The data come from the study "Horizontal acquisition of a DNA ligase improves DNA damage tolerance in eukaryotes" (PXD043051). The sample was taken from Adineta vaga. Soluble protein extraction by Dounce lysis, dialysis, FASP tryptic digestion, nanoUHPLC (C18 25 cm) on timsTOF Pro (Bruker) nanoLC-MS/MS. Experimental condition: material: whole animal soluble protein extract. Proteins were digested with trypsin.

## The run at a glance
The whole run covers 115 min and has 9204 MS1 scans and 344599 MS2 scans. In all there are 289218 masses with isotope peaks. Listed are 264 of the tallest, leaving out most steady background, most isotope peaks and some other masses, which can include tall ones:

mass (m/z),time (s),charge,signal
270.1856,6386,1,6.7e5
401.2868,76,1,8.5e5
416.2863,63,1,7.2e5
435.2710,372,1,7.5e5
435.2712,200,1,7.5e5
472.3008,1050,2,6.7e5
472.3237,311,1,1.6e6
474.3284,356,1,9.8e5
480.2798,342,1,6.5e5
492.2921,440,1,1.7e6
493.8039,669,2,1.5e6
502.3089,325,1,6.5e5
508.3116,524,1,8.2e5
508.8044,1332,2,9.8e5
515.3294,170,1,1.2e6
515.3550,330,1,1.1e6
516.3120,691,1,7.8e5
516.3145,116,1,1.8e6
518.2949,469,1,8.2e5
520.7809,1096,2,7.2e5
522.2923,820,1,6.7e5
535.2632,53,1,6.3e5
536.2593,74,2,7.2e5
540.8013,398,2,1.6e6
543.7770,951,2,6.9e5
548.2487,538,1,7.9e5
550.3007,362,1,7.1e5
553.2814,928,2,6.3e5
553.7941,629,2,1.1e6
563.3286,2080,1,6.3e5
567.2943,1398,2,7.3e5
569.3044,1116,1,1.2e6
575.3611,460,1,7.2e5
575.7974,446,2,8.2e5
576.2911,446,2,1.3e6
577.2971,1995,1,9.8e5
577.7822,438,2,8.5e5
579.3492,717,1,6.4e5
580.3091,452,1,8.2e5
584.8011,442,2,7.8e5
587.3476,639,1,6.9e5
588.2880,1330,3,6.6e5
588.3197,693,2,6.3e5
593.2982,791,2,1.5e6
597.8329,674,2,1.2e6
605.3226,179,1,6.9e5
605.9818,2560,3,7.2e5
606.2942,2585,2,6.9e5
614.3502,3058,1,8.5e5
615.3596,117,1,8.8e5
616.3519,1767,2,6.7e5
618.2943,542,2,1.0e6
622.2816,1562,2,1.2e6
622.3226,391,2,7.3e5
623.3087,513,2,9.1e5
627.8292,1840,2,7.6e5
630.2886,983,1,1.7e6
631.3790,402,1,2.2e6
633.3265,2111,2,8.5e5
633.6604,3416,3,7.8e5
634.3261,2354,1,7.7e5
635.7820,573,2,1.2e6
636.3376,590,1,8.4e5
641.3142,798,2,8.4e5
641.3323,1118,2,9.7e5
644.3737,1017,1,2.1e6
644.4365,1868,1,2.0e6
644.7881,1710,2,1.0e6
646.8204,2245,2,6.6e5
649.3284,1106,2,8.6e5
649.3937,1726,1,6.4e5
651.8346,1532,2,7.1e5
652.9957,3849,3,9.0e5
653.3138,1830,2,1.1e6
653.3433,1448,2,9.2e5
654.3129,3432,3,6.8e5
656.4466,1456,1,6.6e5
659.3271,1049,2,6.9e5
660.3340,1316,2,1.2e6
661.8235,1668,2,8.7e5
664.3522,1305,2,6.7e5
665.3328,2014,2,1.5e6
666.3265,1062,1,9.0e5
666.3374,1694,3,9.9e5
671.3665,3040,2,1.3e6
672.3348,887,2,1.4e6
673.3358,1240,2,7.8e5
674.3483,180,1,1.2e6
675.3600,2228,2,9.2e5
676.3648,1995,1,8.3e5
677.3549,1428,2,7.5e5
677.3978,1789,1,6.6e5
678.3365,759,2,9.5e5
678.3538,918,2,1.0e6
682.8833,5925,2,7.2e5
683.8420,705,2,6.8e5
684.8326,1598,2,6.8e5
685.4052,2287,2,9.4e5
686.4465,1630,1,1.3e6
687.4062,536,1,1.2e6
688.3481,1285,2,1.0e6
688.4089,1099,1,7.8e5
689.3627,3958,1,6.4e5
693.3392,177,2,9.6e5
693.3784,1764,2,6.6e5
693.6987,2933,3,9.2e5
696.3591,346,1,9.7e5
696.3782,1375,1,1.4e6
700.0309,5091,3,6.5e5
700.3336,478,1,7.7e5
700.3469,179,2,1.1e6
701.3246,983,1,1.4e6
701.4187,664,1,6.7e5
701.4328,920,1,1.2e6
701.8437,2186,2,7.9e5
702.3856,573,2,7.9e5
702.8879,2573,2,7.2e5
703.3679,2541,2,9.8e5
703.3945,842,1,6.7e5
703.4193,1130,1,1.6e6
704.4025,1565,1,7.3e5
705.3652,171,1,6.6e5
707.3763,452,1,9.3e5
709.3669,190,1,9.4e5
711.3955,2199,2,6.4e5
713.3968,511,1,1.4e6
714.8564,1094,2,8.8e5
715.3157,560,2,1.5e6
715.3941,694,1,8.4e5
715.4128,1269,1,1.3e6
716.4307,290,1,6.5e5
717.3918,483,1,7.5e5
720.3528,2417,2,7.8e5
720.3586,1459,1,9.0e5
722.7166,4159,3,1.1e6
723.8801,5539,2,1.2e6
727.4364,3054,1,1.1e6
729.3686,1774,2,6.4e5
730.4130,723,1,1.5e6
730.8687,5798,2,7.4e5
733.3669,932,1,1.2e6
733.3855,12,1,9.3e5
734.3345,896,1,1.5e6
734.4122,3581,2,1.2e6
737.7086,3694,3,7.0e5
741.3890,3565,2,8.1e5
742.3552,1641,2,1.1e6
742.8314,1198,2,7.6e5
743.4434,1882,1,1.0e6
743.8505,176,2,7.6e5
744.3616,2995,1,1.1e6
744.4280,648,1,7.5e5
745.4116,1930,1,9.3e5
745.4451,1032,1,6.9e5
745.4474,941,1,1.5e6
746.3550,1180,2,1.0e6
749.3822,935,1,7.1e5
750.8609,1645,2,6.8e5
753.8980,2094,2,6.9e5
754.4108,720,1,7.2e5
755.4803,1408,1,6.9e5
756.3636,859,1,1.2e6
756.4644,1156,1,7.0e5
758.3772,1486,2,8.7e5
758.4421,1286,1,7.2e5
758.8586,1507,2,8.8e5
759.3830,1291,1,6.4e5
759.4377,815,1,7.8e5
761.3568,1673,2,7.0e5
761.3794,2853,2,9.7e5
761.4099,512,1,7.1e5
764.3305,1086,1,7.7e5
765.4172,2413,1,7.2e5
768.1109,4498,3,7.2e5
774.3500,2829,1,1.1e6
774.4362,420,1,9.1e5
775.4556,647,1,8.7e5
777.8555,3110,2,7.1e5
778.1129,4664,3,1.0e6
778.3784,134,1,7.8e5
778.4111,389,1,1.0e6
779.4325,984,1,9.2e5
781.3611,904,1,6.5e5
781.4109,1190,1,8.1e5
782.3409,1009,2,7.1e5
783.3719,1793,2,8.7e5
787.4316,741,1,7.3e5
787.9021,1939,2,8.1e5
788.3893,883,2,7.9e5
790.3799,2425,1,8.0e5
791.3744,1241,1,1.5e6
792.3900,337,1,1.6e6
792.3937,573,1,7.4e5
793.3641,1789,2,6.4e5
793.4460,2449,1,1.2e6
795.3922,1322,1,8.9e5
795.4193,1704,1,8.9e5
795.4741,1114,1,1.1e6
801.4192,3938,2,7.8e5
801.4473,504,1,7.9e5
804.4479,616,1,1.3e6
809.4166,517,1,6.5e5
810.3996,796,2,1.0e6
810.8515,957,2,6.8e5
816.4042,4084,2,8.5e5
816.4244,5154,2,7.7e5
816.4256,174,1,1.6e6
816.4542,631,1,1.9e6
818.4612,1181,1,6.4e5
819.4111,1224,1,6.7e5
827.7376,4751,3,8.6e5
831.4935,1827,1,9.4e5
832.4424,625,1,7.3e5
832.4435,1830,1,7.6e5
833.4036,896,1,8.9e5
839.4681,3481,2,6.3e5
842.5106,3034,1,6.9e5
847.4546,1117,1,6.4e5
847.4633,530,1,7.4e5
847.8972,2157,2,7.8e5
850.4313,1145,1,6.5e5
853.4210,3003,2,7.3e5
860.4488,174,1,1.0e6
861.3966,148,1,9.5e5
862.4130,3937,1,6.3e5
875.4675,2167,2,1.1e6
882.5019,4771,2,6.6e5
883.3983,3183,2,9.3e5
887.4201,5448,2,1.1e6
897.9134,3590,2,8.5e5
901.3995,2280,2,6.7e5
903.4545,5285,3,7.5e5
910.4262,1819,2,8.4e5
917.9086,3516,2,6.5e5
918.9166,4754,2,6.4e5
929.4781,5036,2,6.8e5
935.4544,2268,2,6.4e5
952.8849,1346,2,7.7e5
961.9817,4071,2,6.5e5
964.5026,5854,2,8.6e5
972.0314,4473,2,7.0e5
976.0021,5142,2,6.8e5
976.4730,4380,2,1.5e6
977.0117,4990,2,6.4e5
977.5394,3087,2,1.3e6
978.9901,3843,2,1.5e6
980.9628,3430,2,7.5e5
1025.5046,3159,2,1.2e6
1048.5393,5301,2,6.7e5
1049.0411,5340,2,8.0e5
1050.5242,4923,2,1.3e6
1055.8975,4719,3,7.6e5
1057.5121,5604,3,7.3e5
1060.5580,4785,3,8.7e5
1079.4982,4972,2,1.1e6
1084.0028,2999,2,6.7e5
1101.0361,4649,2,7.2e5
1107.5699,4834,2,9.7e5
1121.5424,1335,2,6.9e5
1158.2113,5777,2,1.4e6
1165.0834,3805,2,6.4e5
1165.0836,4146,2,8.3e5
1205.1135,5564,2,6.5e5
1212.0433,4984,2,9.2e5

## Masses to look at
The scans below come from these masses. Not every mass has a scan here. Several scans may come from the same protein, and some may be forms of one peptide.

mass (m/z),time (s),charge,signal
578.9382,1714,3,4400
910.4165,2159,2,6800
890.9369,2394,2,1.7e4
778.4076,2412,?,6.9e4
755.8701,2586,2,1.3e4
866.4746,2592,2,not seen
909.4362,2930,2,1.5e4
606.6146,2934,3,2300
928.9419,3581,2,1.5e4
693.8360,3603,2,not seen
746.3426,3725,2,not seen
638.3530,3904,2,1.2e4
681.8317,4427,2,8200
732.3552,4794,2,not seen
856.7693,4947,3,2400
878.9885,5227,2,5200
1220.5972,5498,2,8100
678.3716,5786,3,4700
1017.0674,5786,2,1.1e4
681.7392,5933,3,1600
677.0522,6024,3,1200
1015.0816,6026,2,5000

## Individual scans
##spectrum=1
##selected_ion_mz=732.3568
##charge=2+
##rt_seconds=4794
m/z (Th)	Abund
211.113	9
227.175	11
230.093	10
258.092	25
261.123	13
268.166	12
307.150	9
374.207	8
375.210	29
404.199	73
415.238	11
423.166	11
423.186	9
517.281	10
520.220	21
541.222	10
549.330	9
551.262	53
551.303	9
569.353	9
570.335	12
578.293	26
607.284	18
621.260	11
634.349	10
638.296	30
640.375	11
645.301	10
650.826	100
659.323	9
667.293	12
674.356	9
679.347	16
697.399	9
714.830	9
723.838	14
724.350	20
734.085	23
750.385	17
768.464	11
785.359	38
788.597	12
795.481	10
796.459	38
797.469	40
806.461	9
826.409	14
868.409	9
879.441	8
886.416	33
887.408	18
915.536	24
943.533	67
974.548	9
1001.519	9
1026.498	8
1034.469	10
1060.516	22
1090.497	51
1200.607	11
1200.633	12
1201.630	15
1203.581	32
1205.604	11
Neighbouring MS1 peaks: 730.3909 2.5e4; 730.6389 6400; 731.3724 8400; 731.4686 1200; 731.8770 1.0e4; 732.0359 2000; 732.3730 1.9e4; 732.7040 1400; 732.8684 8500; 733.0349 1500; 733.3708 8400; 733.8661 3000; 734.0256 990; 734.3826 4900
Possible identities:
1. YPLGFTFSFPC[Carbamidomethyl]K (confident)
Protein: Phosphotransferase (EDS130_LOCUS3848, A0A813RFK3, Adineta ricciae)
Labelled peaks:
internal-PC[Carbamidomethyl] 258.092
b2 261.123
internal-PLG 268.166
b3 374.207
y3 404.199
y4 551.262
b5 578.293
y5-NH3 621.260
y5 638.296
y11^2+ 650.826
b6 679.347
parent-NH3^2+ 723.838
y6 785.359
b7 826.409
y7-H2O 868.409
y7 886.416
b9 1060.516
y9 1090.497
y10 1203.581

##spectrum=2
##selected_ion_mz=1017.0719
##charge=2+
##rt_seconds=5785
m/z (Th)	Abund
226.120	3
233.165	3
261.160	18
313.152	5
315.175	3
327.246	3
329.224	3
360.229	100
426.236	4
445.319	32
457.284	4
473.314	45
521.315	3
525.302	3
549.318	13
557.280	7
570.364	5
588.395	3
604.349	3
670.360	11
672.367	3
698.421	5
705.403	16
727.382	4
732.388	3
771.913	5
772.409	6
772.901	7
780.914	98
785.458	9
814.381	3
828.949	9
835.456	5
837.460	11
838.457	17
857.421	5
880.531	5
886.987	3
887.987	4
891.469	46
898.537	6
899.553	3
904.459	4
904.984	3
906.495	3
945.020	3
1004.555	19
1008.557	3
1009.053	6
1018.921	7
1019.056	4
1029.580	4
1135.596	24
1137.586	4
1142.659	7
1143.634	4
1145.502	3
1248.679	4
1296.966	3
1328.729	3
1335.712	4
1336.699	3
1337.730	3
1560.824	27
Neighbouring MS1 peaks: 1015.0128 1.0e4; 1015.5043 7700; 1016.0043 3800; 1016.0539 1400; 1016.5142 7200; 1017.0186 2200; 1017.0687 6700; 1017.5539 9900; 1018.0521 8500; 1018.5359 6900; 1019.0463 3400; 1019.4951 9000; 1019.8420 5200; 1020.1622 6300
Possible identities:
1. IFVIPQSIMLGEGVNLFR (confident)
Protein: a variant or close relative of Phosphotransferase (EDS130_LOCUS3848, A0A813RFK3, Adineta ricciae)
Labelled peaks:
internal-PQ 226.120
a2 233.165
b2 261.160
internal-PQS 313.152
b3 360.229
internal-IPQS 426.236
a4 445.319
internal-FVIP 457.284
b4 473.314
y4 549.318
internal-PQSIM 557.280
b5 570.364
internal-PQSIML 670.360
b6 698.421
y6 705.403
y13^2+ 732.388
y14-H2O^2+ 771.913
y14-NH3^2+ 772.409
y14^2+ 780.914
b7 785.458
y15-NH3^2+ 828.949
y15^2+ 837.460
b8-H2O 880.531
y16^2+ 886.987
y8 891.469
b8 898.537
y9 1004.555
parent-NH3^2+ 1008.557
parent-NH3^2+ isotope 1009.053
b9 1029.580
y10 1135.596
b10 1142.659
y11 1248.679
b12 1328.729
y12 1335.712
y14 1560.824

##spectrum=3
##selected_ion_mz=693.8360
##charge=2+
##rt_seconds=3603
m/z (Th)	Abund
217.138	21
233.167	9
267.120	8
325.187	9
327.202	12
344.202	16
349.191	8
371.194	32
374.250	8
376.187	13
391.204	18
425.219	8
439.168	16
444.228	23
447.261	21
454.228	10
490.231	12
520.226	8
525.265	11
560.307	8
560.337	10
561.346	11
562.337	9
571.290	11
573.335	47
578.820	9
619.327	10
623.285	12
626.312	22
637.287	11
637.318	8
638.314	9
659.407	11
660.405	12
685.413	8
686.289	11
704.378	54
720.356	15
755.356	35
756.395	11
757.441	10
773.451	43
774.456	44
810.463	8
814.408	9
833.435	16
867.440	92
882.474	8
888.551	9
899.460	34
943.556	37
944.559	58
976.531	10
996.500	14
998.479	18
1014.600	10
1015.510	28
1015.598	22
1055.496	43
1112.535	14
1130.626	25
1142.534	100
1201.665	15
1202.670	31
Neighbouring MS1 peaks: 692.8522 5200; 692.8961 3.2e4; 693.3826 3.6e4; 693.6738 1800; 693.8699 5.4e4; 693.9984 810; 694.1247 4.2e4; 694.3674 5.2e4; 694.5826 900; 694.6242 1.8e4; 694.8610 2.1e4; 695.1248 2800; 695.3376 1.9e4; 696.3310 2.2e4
Possible identities:
1. MISGMYMGEIVR (confident)
Protein: Phosphotransferase (EDS130_LOCUS3848, A0A813RFK3, Adineta ricciae)
Labelled peaks:
a2 217.138
y7-H2O^2+ 425.219
internal-SGMY 439.168
b5 520.226
y5 573.335
y6 704.378
y7 867.440
y8 998.479
y9 1055.496
y10 1142.534

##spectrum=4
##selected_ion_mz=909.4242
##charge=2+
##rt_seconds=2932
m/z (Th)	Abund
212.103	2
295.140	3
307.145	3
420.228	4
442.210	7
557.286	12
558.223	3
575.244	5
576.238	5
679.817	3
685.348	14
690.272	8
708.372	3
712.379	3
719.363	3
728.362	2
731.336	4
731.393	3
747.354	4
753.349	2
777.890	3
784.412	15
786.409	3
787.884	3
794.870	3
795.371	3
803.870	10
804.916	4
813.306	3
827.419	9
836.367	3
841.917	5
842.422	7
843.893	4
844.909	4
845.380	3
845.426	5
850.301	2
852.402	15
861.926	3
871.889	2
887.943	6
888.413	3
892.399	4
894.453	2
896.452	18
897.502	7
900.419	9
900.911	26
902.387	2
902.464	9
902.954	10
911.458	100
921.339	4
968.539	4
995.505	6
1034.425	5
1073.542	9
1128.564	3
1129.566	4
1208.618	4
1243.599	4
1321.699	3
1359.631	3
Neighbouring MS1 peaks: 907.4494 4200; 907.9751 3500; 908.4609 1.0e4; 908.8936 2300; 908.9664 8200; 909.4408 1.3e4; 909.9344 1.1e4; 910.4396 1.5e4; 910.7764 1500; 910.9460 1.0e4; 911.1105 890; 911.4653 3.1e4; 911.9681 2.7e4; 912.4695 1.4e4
Possible identities:
1. NPTFDDC[Carbamidomethyl]AIVQHIC[Carbamidomethyl]K (confident)
Protein: Phosphotransferase (EDS130_LOCUS3848, A0A813RFK3, Adineta ricciae)
Labelled peaks:
b2 212.103
b3-H2O 295.140
y2 307.145
y3 420.228
b4-H2O 442.210
y4 557.286
b5-NH3 558.223
b5 575.244
y11^2+ 679.817
y5 685.348
b6 690.272
b13-H2O^2+ 747.354
y12^2+ 753.349
y6 784.412
y13-H2O^2+ 794.870
y13-H2O^2+ isotope 795.371
y13^2+ 803.870
b14^2+ 836.367
y14-NH3^2+ 843.893
b7 850.301
y14^2+ 852.402
y7 897.502
parent-H2O^2+ 900.419
parent-NH3^2+ 900.911
b8 921.339
y8 968.539
b9 1034.425
y9 1128.564
y9 isotope 1129.566
y10 1243.599

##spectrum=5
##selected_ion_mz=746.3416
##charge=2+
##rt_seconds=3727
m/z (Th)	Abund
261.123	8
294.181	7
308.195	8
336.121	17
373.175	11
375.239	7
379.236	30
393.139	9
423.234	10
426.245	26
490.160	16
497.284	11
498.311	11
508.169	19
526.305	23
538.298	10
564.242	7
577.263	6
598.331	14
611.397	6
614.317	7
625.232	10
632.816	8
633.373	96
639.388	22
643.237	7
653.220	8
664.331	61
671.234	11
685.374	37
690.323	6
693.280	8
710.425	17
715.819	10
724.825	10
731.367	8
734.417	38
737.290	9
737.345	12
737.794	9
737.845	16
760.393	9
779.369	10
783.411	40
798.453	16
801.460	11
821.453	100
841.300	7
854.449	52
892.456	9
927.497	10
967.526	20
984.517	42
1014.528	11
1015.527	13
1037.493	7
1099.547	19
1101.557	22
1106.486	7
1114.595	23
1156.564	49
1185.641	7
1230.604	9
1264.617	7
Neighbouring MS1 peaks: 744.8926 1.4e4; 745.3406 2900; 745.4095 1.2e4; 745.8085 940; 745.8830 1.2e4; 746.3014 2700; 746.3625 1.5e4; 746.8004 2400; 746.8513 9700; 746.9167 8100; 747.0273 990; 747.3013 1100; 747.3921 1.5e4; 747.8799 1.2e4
Possible identities:
1. DGYGDYSTPLFTR (confident)
Protein: Phosphotransferase (EDS130_LOCUS3848, A0A813RFK3, Adineta ricciae)
Labelled peaks:
b3 336.121
b4 393.139
y3 423.234
b5-H2O 490.160
b5 508.169
y5 633.373
a6 643.237
b6-H2O 653.220
b6 671.234
y6 734.417
parent-H2O^2+ 737.345
parent-H2O^2+ isotope 737.845
y7 821.453
b8-H2O 841.300
y8 984.517
y9 1099.547
y10 1156.564

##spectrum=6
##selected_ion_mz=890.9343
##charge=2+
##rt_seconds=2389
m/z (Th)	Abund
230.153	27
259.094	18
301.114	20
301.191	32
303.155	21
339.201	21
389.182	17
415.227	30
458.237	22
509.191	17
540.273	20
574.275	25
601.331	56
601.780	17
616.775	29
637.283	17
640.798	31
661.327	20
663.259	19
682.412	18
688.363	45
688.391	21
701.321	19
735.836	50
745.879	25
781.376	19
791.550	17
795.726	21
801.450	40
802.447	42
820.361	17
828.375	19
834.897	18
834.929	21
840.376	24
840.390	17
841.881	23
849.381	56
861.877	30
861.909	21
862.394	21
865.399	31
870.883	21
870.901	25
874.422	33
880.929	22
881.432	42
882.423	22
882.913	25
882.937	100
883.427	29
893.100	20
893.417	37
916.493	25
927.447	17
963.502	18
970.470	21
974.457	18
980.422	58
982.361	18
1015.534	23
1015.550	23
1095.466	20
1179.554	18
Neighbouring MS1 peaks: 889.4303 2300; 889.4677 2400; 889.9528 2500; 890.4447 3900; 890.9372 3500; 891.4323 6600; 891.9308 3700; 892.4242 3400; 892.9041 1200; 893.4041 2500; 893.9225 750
Possible identities:
1. TKYDEEVDLSSVNPGK (confident)
Protein: Phosphotransferase (EDS130_LOCUS3848, A0A813RFK3, Adineta ricciae)
Labelled peaks:
b2 230.153
y3 301.191
y4 415.227
y6 601.331
b5 637.283
y7 688.363
y8 801.450
b7 865.399
parent-NH3^2+ 882.423
b8 980.422
y10 1015.534

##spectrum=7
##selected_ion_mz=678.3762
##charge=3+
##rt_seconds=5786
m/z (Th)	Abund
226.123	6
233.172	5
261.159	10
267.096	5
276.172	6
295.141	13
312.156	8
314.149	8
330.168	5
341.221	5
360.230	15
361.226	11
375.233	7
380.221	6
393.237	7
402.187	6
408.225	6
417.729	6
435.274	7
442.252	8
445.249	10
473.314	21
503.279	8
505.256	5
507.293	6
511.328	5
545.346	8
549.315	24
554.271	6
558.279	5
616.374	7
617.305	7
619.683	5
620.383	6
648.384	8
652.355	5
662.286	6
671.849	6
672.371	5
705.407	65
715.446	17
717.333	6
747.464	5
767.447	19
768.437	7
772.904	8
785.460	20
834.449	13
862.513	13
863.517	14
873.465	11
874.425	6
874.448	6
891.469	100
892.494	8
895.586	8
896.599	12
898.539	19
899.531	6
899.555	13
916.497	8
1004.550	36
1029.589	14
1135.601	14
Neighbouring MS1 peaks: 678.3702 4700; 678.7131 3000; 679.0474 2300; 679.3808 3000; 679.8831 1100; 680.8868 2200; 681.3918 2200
The same neutral mass as scan 2, in a different charge state and at about the same time. Shared peaks include that scan's b7, b8, b9, y4, y6, y8, y9 and y10.
Possible identities:
1. IFVIPQSIMLGEGVNLFR (confident)
Protein: a variant or close relative of Phosphotransferase (EDS130_LOCUS3848, A0A813RFK3, Adineta ricciae)
Labelled peaks:
b2 261.159
b3 360.230
y7^2+ 417.729
y3 435.274
internal-SIML 445.249
b4 473.314
y4 549.315
y5 648.384
parent-H2O^3+ 672.371
y6 705.407
b7-H2O 767.447
b7-NH3 768.437
b7 785.460
y7 834.449
y8-H2O 873.465
y8-NH3 874.448
y8 891.469
b8 898.539
y9 1004.550
b9 1029.589
y10 1135.601

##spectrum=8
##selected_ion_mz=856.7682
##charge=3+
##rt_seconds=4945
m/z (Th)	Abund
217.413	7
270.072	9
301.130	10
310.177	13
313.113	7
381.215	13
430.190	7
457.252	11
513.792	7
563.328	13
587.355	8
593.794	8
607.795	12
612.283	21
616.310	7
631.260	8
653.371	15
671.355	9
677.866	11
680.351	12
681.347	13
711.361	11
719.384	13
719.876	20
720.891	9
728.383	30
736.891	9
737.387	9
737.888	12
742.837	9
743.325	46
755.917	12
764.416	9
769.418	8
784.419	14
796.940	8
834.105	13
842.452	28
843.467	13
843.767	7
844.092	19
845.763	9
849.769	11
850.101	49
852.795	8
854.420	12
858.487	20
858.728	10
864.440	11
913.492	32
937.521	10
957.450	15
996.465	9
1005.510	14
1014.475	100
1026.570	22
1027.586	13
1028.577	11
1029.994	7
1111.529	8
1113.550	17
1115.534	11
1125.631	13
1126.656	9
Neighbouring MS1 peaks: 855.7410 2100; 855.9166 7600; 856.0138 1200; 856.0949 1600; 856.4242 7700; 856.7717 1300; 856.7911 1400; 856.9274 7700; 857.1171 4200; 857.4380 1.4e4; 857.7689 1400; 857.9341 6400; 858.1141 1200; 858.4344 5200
Possible identities:
1. KINVQC[Carbamidomethyl]VALVNDTVGTLMAC[Carbamidomethyl]AYK (confident)
Protein: Phosphotransferase (EDS130_LOCUS3848, A0A813RFK3, Adineta ricciae)
Labelled peaks:
y2 310.177
y3 381.215
internal-VNDT 430.190
b8^2+ 457.252
b9^2+ 513.792
b10^2+ 563.328
y11^2+ 607.795
y5 612.283
b12^2+ 677.866
b13-H2O^2+ 719.384
b13-NH3^2+ 719.876
b13^2+ 728.383
y6 743.325
b14-NH3^2+ 769.418
b7 842.452
b8 913.492
y8 957.450
y9-H2O 996.465
b19-H2O^2+ 1005.510
y9 1014.475
b9 1026.570
y10 1113.550
b10 1125.631

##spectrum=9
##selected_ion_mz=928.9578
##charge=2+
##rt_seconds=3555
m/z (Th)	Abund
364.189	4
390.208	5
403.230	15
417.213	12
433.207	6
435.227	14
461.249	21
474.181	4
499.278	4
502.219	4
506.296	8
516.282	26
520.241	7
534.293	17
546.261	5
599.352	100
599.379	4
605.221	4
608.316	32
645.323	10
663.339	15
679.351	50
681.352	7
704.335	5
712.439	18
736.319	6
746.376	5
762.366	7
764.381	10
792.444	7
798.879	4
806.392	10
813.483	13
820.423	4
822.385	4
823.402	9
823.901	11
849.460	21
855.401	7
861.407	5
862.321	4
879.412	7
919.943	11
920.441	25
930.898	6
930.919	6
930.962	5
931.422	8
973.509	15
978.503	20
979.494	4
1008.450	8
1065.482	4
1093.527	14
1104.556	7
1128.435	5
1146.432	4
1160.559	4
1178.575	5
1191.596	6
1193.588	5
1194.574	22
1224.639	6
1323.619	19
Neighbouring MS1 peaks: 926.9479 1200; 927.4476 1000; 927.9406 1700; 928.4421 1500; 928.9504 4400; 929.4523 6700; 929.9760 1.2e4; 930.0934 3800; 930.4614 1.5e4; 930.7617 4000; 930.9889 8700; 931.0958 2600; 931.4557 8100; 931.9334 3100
Possible identities:
1. FVSTVETDEGIAFANTR (confident)
Protein: Phosphotransferase (EDS130_LOCUS3848, A0A813RFK3, Adineta ricciae)
Labelled peaks:
y3 390.208
b4-H2O 417.213
b4 435.227
y4 461.249
a5 506.296
b5-H2O 516.282
b5 534.293
y5 608.316
b6-H2O 645.323
b6 663.339
y6 679.351
b7-H2O 746.376
y14^2+ 762.366
b7 764.381
y7 792.444
y8 849.460
b8-H2O 861.407
b8 879.412
parent-H2O^2+ 919.943
parent-NH3^2+ 920.441
y9 978.503
b9 1008.450
b10 1065.482
y10 1093.527
b11-H2O 1160.559
b11 1178.575
y11 1194.574
y12 1323.619

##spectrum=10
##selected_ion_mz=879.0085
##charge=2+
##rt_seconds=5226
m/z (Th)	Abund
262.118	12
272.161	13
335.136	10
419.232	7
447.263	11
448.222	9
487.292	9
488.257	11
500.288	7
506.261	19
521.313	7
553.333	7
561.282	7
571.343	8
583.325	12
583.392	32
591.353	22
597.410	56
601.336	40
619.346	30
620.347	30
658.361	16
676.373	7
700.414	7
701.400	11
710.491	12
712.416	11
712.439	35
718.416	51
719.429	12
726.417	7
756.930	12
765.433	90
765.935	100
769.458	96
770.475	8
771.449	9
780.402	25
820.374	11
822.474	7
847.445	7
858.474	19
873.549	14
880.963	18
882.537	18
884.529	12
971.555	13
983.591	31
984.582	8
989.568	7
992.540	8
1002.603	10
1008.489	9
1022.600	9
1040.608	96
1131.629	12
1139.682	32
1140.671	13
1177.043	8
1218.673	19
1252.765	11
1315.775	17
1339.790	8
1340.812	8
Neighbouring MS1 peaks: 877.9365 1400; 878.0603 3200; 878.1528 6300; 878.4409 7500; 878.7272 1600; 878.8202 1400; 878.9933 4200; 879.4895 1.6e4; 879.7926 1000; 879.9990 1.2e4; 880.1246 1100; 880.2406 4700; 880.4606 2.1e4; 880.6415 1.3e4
Possible identities: not identified

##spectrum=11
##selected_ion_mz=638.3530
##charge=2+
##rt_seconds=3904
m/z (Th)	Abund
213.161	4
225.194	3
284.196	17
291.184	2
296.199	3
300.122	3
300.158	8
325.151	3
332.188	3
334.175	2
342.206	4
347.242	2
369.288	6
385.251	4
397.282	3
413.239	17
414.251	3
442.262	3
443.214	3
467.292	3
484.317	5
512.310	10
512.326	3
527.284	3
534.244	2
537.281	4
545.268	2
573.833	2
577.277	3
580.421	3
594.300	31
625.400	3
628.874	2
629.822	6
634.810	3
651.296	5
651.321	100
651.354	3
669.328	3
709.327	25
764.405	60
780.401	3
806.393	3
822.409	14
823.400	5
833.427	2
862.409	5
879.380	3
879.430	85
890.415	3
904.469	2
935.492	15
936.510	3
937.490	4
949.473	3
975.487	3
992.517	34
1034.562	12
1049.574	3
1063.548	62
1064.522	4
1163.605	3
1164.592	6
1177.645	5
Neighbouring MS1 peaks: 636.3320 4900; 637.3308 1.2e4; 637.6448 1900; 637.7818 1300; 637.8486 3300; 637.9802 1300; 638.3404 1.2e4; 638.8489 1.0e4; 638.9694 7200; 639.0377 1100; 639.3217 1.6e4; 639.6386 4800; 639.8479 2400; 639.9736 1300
Possible identities:
1. VLALDLGGTNFR (confident)
Protein: Phosphotransferase (EDS130_LOCUS3848, A0A813RFK3, Adineta ricciae)
Labelled peaks:
b2 213.161
b3 284.196
internal-ALD 300.158
a4 369.288
b4 397.282
internal-LALD 413.239
a5 484.317
b5 512.310
y4 537.281
y5-NH3 577.277
y5 594.300
b6 625.400
y6 651.321
y7 764.405
y8-NH3 862.409
y8 879.430
b10-H2O 936.510
b10-NH3 937.490
y9-NH3 975.487
y9 992.517
y10 1063.548

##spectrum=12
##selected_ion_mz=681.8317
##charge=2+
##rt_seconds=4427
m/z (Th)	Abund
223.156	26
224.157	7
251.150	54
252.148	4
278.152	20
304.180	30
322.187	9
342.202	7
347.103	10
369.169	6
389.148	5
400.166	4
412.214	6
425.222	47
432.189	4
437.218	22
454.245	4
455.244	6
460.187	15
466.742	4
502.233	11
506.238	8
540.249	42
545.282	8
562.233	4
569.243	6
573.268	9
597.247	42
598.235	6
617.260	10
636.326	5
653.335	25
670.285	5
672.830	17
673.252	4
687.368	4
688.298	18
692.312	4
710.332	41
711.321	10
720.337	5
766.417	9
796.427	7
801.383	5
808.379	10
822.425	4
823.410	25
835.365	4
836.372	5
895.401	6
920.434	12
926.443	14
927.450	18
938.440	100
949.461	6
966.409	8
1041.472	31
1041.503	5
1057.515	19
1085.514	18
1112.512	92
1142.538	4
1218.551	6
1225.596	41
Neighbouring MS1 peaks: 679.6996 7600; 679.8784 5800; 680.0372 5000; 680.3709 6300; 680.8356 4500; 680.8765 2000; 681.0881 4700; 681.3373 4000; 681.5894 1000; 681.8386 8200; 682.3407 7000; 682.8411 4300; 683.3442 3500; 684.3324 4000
Possible identities:
1. HLADC[Carbamidomethyl]LLDFMK (confident)
Protein: a variant or close relative of Phosphotransferase (EDS130_LOCUS3848, A0A813RFK3, Adineta ricciae)
Labelled peaks:
a2 223.156
b2 251.150
y2 278.152
b3-H2O 304.180
b3 322.187
internal-LLD 342.202
internal-ADC[Carbamidomethyl] 347.103
internal-DC[Carbamidomethyl]L 389.148
b7^2+ 412.214
y3 425.222
b4 437.218
internal-LADC[Carbamidomethyl] 460.187
internal-DC[Carbamidomethyl]LL 502.233
y4 540.249
b5 597.247
y5 653.335
parent-H2O^2+ 672.830
b6-H2O 692.312
b6 710.332
y6 766.417
b7 823.410
b8-H2O 920.434
y7 926.443
b8 938.440
y8 1041.472
a9 1057.515
b9 1085.514
y9 1112.512
y10 1225.596

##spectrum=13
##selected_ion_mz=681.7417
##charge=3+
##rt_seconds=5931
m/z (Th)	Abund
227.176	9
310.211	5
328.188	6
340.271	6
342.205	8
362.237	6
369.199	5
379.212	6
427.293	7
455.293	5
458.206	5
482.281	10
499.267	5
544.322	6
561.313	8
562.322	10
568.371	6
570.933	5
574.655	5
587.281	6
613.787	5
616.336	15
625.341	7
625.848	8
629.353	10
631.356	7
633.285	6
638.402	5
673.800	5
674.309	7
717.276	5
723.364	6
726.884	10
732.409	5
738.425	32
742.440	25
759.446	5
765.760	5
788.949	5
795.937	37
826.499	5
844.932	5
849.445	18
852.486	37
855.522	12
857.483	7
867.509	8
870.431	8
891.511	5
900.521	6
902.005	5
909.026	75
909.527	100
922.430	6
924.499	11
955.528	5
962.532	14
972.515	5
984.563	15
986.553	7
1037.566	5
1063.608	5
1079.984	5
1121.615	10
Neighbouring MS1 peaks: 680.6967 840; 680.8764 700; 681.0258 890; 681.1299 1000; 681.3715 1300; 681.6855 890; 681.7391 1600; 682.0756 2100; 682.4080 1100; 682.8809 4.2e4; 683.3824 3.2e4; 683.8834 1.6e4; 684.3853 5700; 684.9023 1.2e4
Possible identities:
1. LIILDLLQHELLFLGHR (confident)
Protein: a variant or close relative of Phosphotransferase (EDS130_LOCUS3848, A0A813RFK3, Adineta ricciae)
Labelled peaks:
b2 227.176
internal-ILD 342.205
y3 369.199
y4 482.281
y9^2+ 561.313
b5 568.371
y10-H2O^2+ 616.336
y10^2+ 625.341
y10^2+ isotope 625.848
y5 629.353
y12^2+ 738.425
y6 742.440
y13^2+ 795.937
y14^2+ 852.486
y7 855.522
y15-NH3^2+ 900.521
y15^2+ 909.026
y15^2+ isotope 909.527
y8 984.563
y9 1121.615

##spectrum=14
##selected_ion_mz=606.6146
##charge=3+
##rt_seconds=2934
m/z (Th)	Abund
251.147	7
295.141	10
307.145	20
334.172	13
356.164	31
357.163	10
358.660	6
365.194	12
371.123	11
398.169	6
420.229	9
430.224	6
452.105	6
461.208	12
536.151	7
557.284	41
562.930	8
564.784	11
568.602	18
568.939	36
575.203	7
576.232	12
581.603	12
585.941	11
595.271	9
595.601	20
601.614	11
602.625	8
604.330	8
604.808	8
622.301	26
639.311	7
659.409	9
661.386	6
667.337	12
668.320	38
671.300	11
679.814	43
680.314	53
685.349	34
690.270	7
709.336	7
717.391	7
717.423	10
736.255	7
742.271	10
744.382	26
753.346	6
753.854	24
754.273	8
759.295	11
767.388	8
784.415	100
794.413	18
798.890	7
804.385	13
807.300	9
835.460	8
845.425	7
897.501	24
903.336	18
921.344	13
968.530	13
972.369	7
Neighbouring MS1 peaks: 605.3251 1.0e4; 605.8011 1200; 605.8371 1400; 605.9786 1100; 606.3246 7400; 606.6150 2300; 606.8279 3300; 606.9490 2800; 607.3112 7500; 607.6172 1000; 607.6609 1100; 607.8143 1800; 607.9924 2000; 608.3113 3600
Same neutral mass as scan 4, at another charge and at about the same time. The peaks in common include that scan's y3, y4, y5, y6, y7, y8, y11^2+ and y12^2+.
Possible identities:
1. NPTFDDC[Carbamidomethyl]AIVQHIC[Carbamidomethyl]K (confident)
Protein: Phosphotransferase (EDS130_LOCUS3848, A0A813RFK3, Adineta ricciae)
Labelled peaks:
b3-H2O 295.141
y2 307.145
internal-VQH 365.194
y3 420.229
y4 557.284
y9^2+ 564.784
y14^3+ 568.602
y14^3+ isotope 568.939
internal-PTFDD 576.232
y10^2+ 622.301
y5-NH3 668.320
y11-NH3^2+ 671.300
y11^2+ 679.814
y11^2+ isotope 680.314
y5 685.349
b6 690.270
y12^2+ 753.346
y6-NH3 767.388
y6 784.415
y7 897.501
b8-H2O 903.336
b8 921.344
y8 968.530

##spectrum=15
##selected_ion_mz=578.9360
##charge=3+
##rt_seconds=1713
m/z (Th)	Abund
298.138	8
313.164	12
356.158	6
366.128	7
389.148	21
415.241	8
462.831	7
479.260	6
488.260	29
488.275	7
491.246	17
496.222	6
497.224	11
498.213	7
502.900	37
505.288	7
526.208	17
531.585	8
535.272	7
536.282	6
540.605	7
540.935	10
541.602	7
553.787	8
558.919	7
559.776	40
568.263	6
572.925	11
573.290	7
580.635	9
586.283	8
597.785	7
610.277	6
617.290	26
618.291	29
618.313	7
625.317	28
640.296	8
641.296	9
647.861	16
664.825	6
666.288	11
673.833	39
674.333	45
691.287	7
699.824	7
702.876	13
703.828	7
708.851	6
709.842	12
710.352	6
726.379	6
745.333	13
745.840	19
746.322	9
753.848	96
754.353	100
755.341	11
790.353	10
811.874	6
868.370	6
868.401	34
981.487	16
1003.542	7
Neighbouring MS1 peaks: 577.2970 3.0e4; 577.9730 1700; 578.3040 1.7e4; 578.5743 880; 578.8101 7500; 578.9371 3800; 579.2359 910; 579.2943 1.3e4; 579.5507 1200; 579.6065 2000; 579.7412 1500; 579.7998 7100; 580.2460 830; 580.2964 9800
Possible identities:
1. DLC[Carbamidomethyl]IDHLNEHANQR (confident)
Protein: Uncharacterized protein (IZO911_LOCUS5930, A0A819N2R8, Adineta steineri)
Labelled peaks:
y5^2+ 313.164
b3 389.148
internal-IDHL 479.260
y4 488.260
y8^2+ 491.246
y12^3+ 502.900
internal-C[Carbamidomethyl]IDH 526.208
y9^2+ 559.776
y10^2+ 617.290
y5 625.317
y11-H2O^2+ 664.825
y11^2+ 673.833
y11^2+ isotope 674.333
y12-NH3^2+ 745.333
y12-NH3^2+ isotope 745.840
y12^2+ 753.848
y6 754.353
y7 868.401
y8 981.487

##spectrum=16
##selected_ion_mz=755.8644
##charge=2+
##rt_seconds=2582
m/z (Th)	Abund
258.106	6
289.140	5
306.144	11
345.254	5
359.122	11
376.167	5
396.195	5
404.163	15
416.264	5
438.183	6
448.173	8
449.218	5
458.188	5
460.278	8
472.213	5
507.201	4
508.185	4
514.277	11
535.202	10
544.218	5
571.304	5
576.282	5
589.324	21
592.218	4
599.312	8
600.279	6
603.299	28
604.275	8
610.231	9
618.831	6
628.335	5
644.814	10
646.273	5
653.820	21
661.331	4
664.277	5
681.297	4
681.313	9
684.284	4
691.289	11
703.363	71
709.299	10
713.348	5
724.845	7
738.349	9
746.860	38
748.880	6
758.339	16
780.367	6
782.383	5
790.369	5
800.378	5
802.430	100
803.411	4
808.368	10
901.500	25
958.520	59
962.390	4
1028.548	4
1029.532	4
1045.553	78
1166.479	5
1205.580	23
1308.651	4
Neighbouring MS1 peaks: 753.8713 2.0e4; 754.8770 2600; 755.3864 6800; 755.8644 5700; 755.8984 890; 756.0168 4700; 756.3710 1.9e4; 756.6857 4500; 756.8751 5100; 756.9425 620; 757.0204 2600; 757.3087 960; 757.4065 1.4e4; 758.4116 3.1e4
Possible identities:
1. GFTC[Carbamidomethyl]SGVVNEDVVK (confident)
Protein: Phosphotransferase (EDS130_LOCUS3848, A0A813RFK3, Adineta ricciae)
Labelled peaks:
b3 306.144
y3 345.254
internal-NED 359.122
internal-C[Carbamidomethyl]SGV 404.163
internal-VNED 458.188
y4 460.278
y10-H2O^2+ 514.277
b5-H2O 535.202
y5-H2O 571.304
y5 589.324
b6-H2O 592.218
y11^2+ 603.299
b6 610.231
y12-H2O^2+ 644.814
y12^2+ 653.820
b7-H2O 691.289
y6 703.363
b7 709.299
parent-H2O^2+ 746.860
y7 802.430
b8 808.368
y8 901.500
y9 958.520
y10 1045.553
b11 1166.479
y11 1205.580

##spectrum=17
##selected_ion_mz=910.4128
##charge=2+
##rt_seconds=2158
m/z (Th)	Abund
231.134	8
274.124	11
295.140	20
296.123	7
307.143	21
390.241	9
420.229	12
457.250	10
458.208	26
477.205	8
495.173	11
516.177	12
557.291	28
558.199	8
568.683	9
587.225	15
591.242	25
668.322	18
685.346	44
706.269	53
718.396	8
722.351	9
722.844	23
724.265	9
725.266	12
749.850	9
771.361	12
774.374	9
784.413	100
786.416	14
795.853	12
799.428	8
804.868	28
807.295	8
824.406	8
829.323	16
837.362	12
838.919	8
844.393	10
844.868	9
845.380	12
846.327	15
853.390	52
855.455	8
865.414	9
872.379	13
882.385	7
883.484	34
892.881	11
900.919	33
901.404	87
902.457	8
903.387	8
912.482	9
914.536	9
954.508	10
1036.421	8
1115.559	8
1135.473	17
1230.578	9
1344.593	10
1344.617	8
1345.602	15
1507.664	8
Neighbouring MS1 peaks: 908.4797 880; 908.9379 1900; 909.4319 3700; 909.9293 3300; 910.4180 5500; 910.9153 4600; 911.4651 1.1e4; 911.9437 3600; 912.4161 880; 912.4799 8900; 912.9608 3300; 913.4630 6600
Possible identities:
1. NPSYDDC[Carbamidomethyl]AIVQHIC[Carbamidomethyl]K (confident)
Protein: a variant or close relative of Phosphotransferase (EDS130_LOCUS3848, A0A813RFK3, Adineta ricciae)
Labelled peaks:
internal-IC[Carbamidomethyl] 274.124
y2 307.143
y3 420.229
y4 557.291
y5-NH3 668.322
y5 685.346
y6 784.413
y13-H2O^2+ 795.853
y13^2+ 804.868
b14^2+ 837.362
y14-H2O^2+ 844.393
y14-NH3^2+ 844.868
y14^2+ 853.390
parent-H2O^2+ 901.404
b9 1036.421
b10 1135.473

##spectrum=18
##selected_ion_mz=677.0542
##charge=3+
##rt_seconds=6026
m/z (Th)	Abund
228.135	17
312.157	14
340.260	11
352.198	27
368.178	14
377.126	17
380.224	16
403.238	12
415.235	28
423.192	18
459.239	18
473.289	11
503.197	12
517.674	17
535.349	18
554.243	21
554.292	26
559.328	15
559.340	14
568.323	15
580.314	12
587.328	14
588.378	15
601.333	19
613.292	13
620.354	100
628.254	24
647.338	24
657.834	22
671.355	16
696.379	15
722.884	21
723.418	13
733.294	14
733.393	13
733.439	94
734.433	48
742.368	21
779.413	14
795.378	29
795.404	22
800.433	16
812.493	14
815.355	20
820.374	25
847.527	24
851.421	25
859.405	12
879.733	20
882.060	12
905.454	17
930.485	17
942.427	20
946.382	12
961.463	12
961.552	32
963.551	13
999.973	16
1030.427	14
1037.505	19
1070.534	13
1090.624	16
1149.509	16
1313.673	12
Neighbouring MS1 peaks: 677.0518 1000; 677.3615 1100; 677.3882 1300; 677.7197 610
Possible identities:
1. LIILDLMQQDLLFIGQR (fairly confident)
Protein: Phosphotransferase (EDS130_LOCUS3848, A0A813RFK3, Adineta ricciae)
Labelled peaks:
b3 340.260
y4 473.289
internal-MQQD 503.197
y5 620.354
y12-NH3^2+ 722.884
y6 733.439
b7 812.493
y8 961.552

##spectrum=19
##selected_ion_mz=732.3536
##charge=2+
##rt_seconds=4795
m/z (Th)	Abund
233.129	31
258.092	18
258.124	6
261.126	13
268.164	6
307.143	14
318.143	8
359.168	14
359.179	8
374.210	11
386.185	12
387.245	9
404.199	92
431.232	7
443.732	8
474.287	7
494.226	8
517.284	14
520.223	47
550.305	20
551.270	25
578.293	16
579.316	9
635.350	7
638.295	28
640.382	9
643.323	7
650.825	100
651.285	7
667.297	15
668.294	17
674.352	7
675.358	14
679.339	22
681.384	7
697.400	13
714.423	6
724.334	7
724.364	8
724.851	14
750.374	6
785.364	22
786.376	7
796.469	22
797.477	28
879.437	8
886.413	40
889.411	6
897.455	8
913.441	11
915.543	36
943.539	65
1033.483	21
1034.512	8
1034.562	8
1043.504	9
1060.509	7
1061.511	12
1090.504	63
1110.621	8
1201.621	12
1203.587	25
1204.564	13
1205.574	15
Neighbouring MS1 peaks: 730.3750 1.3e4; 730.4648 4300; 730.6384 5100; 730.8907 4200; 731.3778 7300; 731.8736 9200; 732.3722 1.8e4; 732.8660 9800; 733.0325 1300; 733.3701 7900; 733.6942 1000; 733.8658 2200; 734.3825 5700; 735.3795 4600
Same precursor as scan 1 and at about the same time. Shared peaks include scan 1's y3, y4, y5, y6, y7, y9, y10 and y11^2+.
Possible identities:
1. YPLGFTFSFPC[Carbamidomethyl]K (confident)
Protein: Phosphotransferase (EDS130_LOCUS3848, A0A813RFK3, Adineta ricciae)
Labelled peaks:
a2 233.129
internal-PC[Carbamidomethyl] 258.092
b2 261.126
internal-PLG 268.164
y2 307.143
b3 374.210
y3-H2O 386.185
y3 404.199
b4 431.232
a5 550.305
y4 551.270
b5 578.293
y5 638.295
y11^2+ 650.825
b6 679.339
y6 785.364
y7 886.413
b8 913.441
y8 1033.483
b9 1060.509
y9 1090.504
y10 1203.587

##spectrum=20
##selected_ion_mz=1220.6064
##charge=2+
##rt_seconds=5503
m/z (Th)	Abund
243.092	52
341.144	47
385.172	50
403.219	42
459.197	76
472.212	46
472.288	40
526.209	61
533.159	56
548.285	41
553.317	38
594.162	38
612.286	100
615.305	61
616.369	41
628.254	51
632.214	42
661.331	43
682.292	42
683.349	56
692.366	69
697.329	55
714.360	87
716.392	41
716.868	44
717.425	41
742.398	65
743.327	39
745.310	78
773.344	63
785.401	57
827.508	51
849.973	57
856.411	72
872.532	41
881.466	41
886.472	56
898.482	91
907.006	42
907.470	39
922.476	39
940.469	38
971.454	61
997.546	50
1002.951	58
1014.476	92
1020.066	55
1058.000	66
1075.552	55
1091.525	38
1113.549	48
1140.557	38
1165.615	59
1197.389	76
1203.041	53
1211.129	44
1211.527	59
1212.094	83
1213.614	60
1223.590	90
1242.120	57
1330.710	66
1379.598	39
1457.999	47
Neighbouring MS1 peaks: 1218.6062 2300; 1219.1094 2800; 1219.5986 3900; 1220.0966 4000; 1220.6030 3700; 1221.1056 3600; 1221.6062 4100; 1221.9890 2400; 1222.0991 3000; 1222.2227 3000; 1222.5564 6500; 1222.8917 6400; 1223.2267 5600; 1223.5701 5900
Against scan 8, this peptide measures about 128.08 Da lighter. Shared peaks include scan 8's y5, y6, y9 and y10. Shifted by that mass: scan 8's b7 to 714.360 (b6 here), b8 to 785.401 (b7 here), b9 to 898.482 (b8 here), b10 to 997.546 (b9 here).
Possible identities:
1. INVQC[Carbamidomethyl]VALVNDTVGTLMAC[Carbamidomethyl]AYK (fairly confident)
Protein: Phosphotransferase (EDS130_LOCUS3848, A0A813RFK3, Adineta ricciae)
Labelled peaks:
y5 612.286
b6-NH3 697.329
b6 714.360
y6 743.327
b7 785.401
y7 856.411
b8-NH3 881.466
b8 898.482
b9 997.546
y9 1014.476
y10 1113.549
parent-NH3^2+ 1212.094

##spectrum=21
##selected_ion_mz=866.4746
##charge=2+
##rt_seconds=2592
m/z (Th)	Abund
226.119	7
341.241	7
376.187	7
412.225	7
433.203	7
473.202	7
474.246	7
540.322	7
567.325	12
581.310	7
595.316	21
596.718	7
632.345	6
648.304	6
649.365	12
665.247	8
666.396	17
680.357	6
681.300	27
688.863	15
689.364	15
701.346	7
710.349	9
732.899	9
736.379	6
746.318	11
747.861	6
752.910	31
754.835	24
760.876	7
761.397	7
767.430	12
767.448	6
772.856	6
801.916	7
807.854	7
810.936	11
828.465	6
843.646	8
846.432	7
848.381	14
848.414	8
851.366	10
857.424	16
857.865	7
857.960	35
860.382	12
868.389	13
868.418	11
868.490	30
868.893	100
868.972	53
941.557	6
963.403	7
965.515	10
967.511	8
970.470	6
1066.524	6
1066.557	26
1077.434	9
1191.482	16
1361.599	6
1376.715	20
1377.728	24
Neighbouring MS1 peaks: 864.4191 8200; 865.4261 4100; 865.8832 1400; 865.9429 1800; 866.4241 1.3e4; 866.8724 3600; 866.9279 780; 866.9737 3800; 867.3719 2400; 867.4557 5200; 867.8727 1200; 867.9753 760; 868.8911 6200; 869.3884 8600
Possible identities:
1. INKPNVTVGVDGSLYR (fairly confident)
Protein: Phosphotransferase (EDS130_LOCUS3848, A0A813RFK3, Adineta ricciae)
Labelled peaks:
y9-H2O^2+ 474.246
b5 567.325
y5 595.316
b13-H2O^2+ 632.345
b6-NH3 649.365
b6 666.396
y13-NH3^2+ 680.357
y13^2+ 688.863
b14-NH3^2+ 689.364
y6 710.349
y14^2+ 752.910
b7 767.448
y8-H2O 848.414
parent-NH3^2+ 857.960
y9 965.515
y10 1066.557
y13 1376.715
b14-NH3 1377.728

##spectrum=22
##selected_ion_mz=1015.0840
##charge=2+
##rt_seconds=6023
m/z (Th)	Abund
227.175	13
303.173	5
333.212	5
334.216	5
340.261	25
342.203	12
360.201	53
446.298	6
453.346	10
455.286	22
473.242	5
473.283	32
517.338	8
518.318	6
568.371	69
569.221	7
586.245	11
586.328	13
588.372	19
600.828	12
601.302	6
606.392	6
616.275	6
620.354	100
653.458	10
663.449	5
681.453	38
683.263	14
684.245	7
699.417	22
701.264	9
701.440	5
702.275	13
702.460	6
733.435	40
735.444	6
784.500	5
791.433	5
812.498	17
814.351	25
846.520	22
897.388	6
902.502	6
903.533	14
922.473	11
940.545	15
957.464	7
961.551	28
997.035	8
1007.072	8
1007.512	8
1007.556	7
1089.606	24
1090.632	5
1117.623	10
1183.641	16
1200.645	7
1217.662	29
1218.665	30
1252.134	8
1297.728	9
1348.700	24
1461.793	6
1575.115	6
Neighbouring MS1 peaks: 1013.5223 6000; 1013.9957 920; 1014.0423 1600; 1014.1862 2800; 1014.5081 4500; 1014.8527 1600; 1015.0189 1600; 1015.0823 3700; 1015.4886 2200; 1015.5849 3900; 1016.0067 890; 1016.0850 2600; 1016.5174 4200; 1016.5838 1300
The same neutral mass as scan 18, at another charge and at about the same time. Recurring here: scan 18's b3, b7, y4, y5, y6 and y8.
Possible identities:
1. LIILDLMQQDLLFIGQR (confident)
Protein: Phosphotransferase (EDS130_LOCUS3848, A0A813RFK3, Adineta ricciae)
Labelled peaks:
b2 227.175
y2 303.173
b3 340.261
internal-ILD 342.203
y3 360.201
b4 453.346
internal-IILD 455.286
internal-LDLM 473.242
y4 473.283
b5 568.371
y10-NH3^2+ 600.828
y5 620.354
a6 653.458
b6-H2O 663.449
b6 681.453
y6 733.435
a7 784.500
b7 812.498
y7 846.520
b8 940.545
y8 961.551
y9 1089.606
b10 1183.641
y10-NH3 1200.645
y10 1217.662
y10 isotope 1218.665
y11 1348.700
y12 1461.793

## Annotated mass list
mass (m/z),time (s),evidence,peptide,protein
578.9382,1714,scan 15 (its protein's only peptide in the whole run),DLC[Carbamidomethyl]IDHLNEHANQR,Uncharacterized protein (A0A819N2R8) (rests on one peptide)
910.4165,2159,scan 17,NPSYDDC[Carbamidomethyl]AIVQHIC[Carbamidomethyl]K,a variant or close relative of Phosphotransferase (A0A813RFK3)
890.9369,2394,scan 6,TKYDEEVDLSSVNPGK,Phosphotransferase (A0A813RFK3)
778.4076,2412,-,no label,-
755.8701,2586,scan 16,GFTC[Carbamidomethyl]SGVVNEDVVK,Phosphotransferase (A0A813RFK3)
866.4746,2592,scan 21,INKPNVTVGVDGSLYR,Phosphotransferase (A0A813RFK3)
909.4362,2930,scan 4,NPTFDDC[Carbamidomethyl]AIVQHIC[Carbamidomethyl]K,Phosphotransferase (A0A813RFK3)
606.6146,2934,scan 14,NPTFDDC[Carbamidomethyl]AIVQHIC[Carbamidomethyl]K,Phosphotransferase (A0A813RFK3)
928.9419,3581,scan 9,FVSTVETDEGIAFANTR,Phosphotransferase (A0A813RFK3)
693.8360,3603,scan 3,MISGMYMGEIVR,Phosphotransferase (A0A813RFK3)
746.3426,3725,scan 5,DGYGDYSTPLFTR,Phosphotransferase (A0A813RFK3)
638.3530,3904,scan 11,VLALDLGGTNFR,Phosphotransferase (A0A813RFK3)
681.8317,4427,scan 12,HLADC[Carbamidomethyl]LLDFMK,a variant or close relative of Phosphotransferase (A0A813RFK3)
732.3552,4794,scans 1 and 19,YPLGFTFSFPC[Carbamidomethyl]K,Phosphotransferase (A0A813RFK3)
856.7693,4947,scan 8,KINVQC[Carbamidomethyl]VALVNDTVGTLMAC[Carbamidomethyl]AYK,Phosphotransferase (A0A813RFK3)
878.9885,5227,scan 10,no label,-
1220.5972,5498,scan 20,INVQC[Carbamidomethyl]VALVNDTVGTLMAC[Carbamidomethyl]AYK,Phosphotransferase (A0A813RFK3)
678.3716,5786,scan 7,IFVIPQSIMLGEGVNLFR,a variant or close relative of Phosphotransferase (A0A813RFK3)
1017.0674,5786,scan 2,IFVIPQSIMLGEGVNLFR,a variant or close relative of Phosphotransferase (A0A813RFK3)
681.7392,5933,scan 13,LIILDLLQHELLFLGHR,a variant or close relative of Phosphotransferase (A0A813RFK3)
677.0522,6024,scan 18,LIILDLMQQDLLFIGQR,Phosphotransferase (A0A813RFK3)
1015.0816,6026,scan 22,LIILDLMQQDLLFIGQR,Phosphotransferase (A0A813RFK3)

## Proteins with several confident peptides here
- Scans 1, 2, 3, 4, 5, 6, 7, 8, 9, 11, 12, 13, 14, 16, 17, 18, 19, 20, 21 and 22: 16 peptides of Phosphotransferase (EDS130_LOCUS3848, A0A813RFK3, Adineta ricciae) or of its close relatives.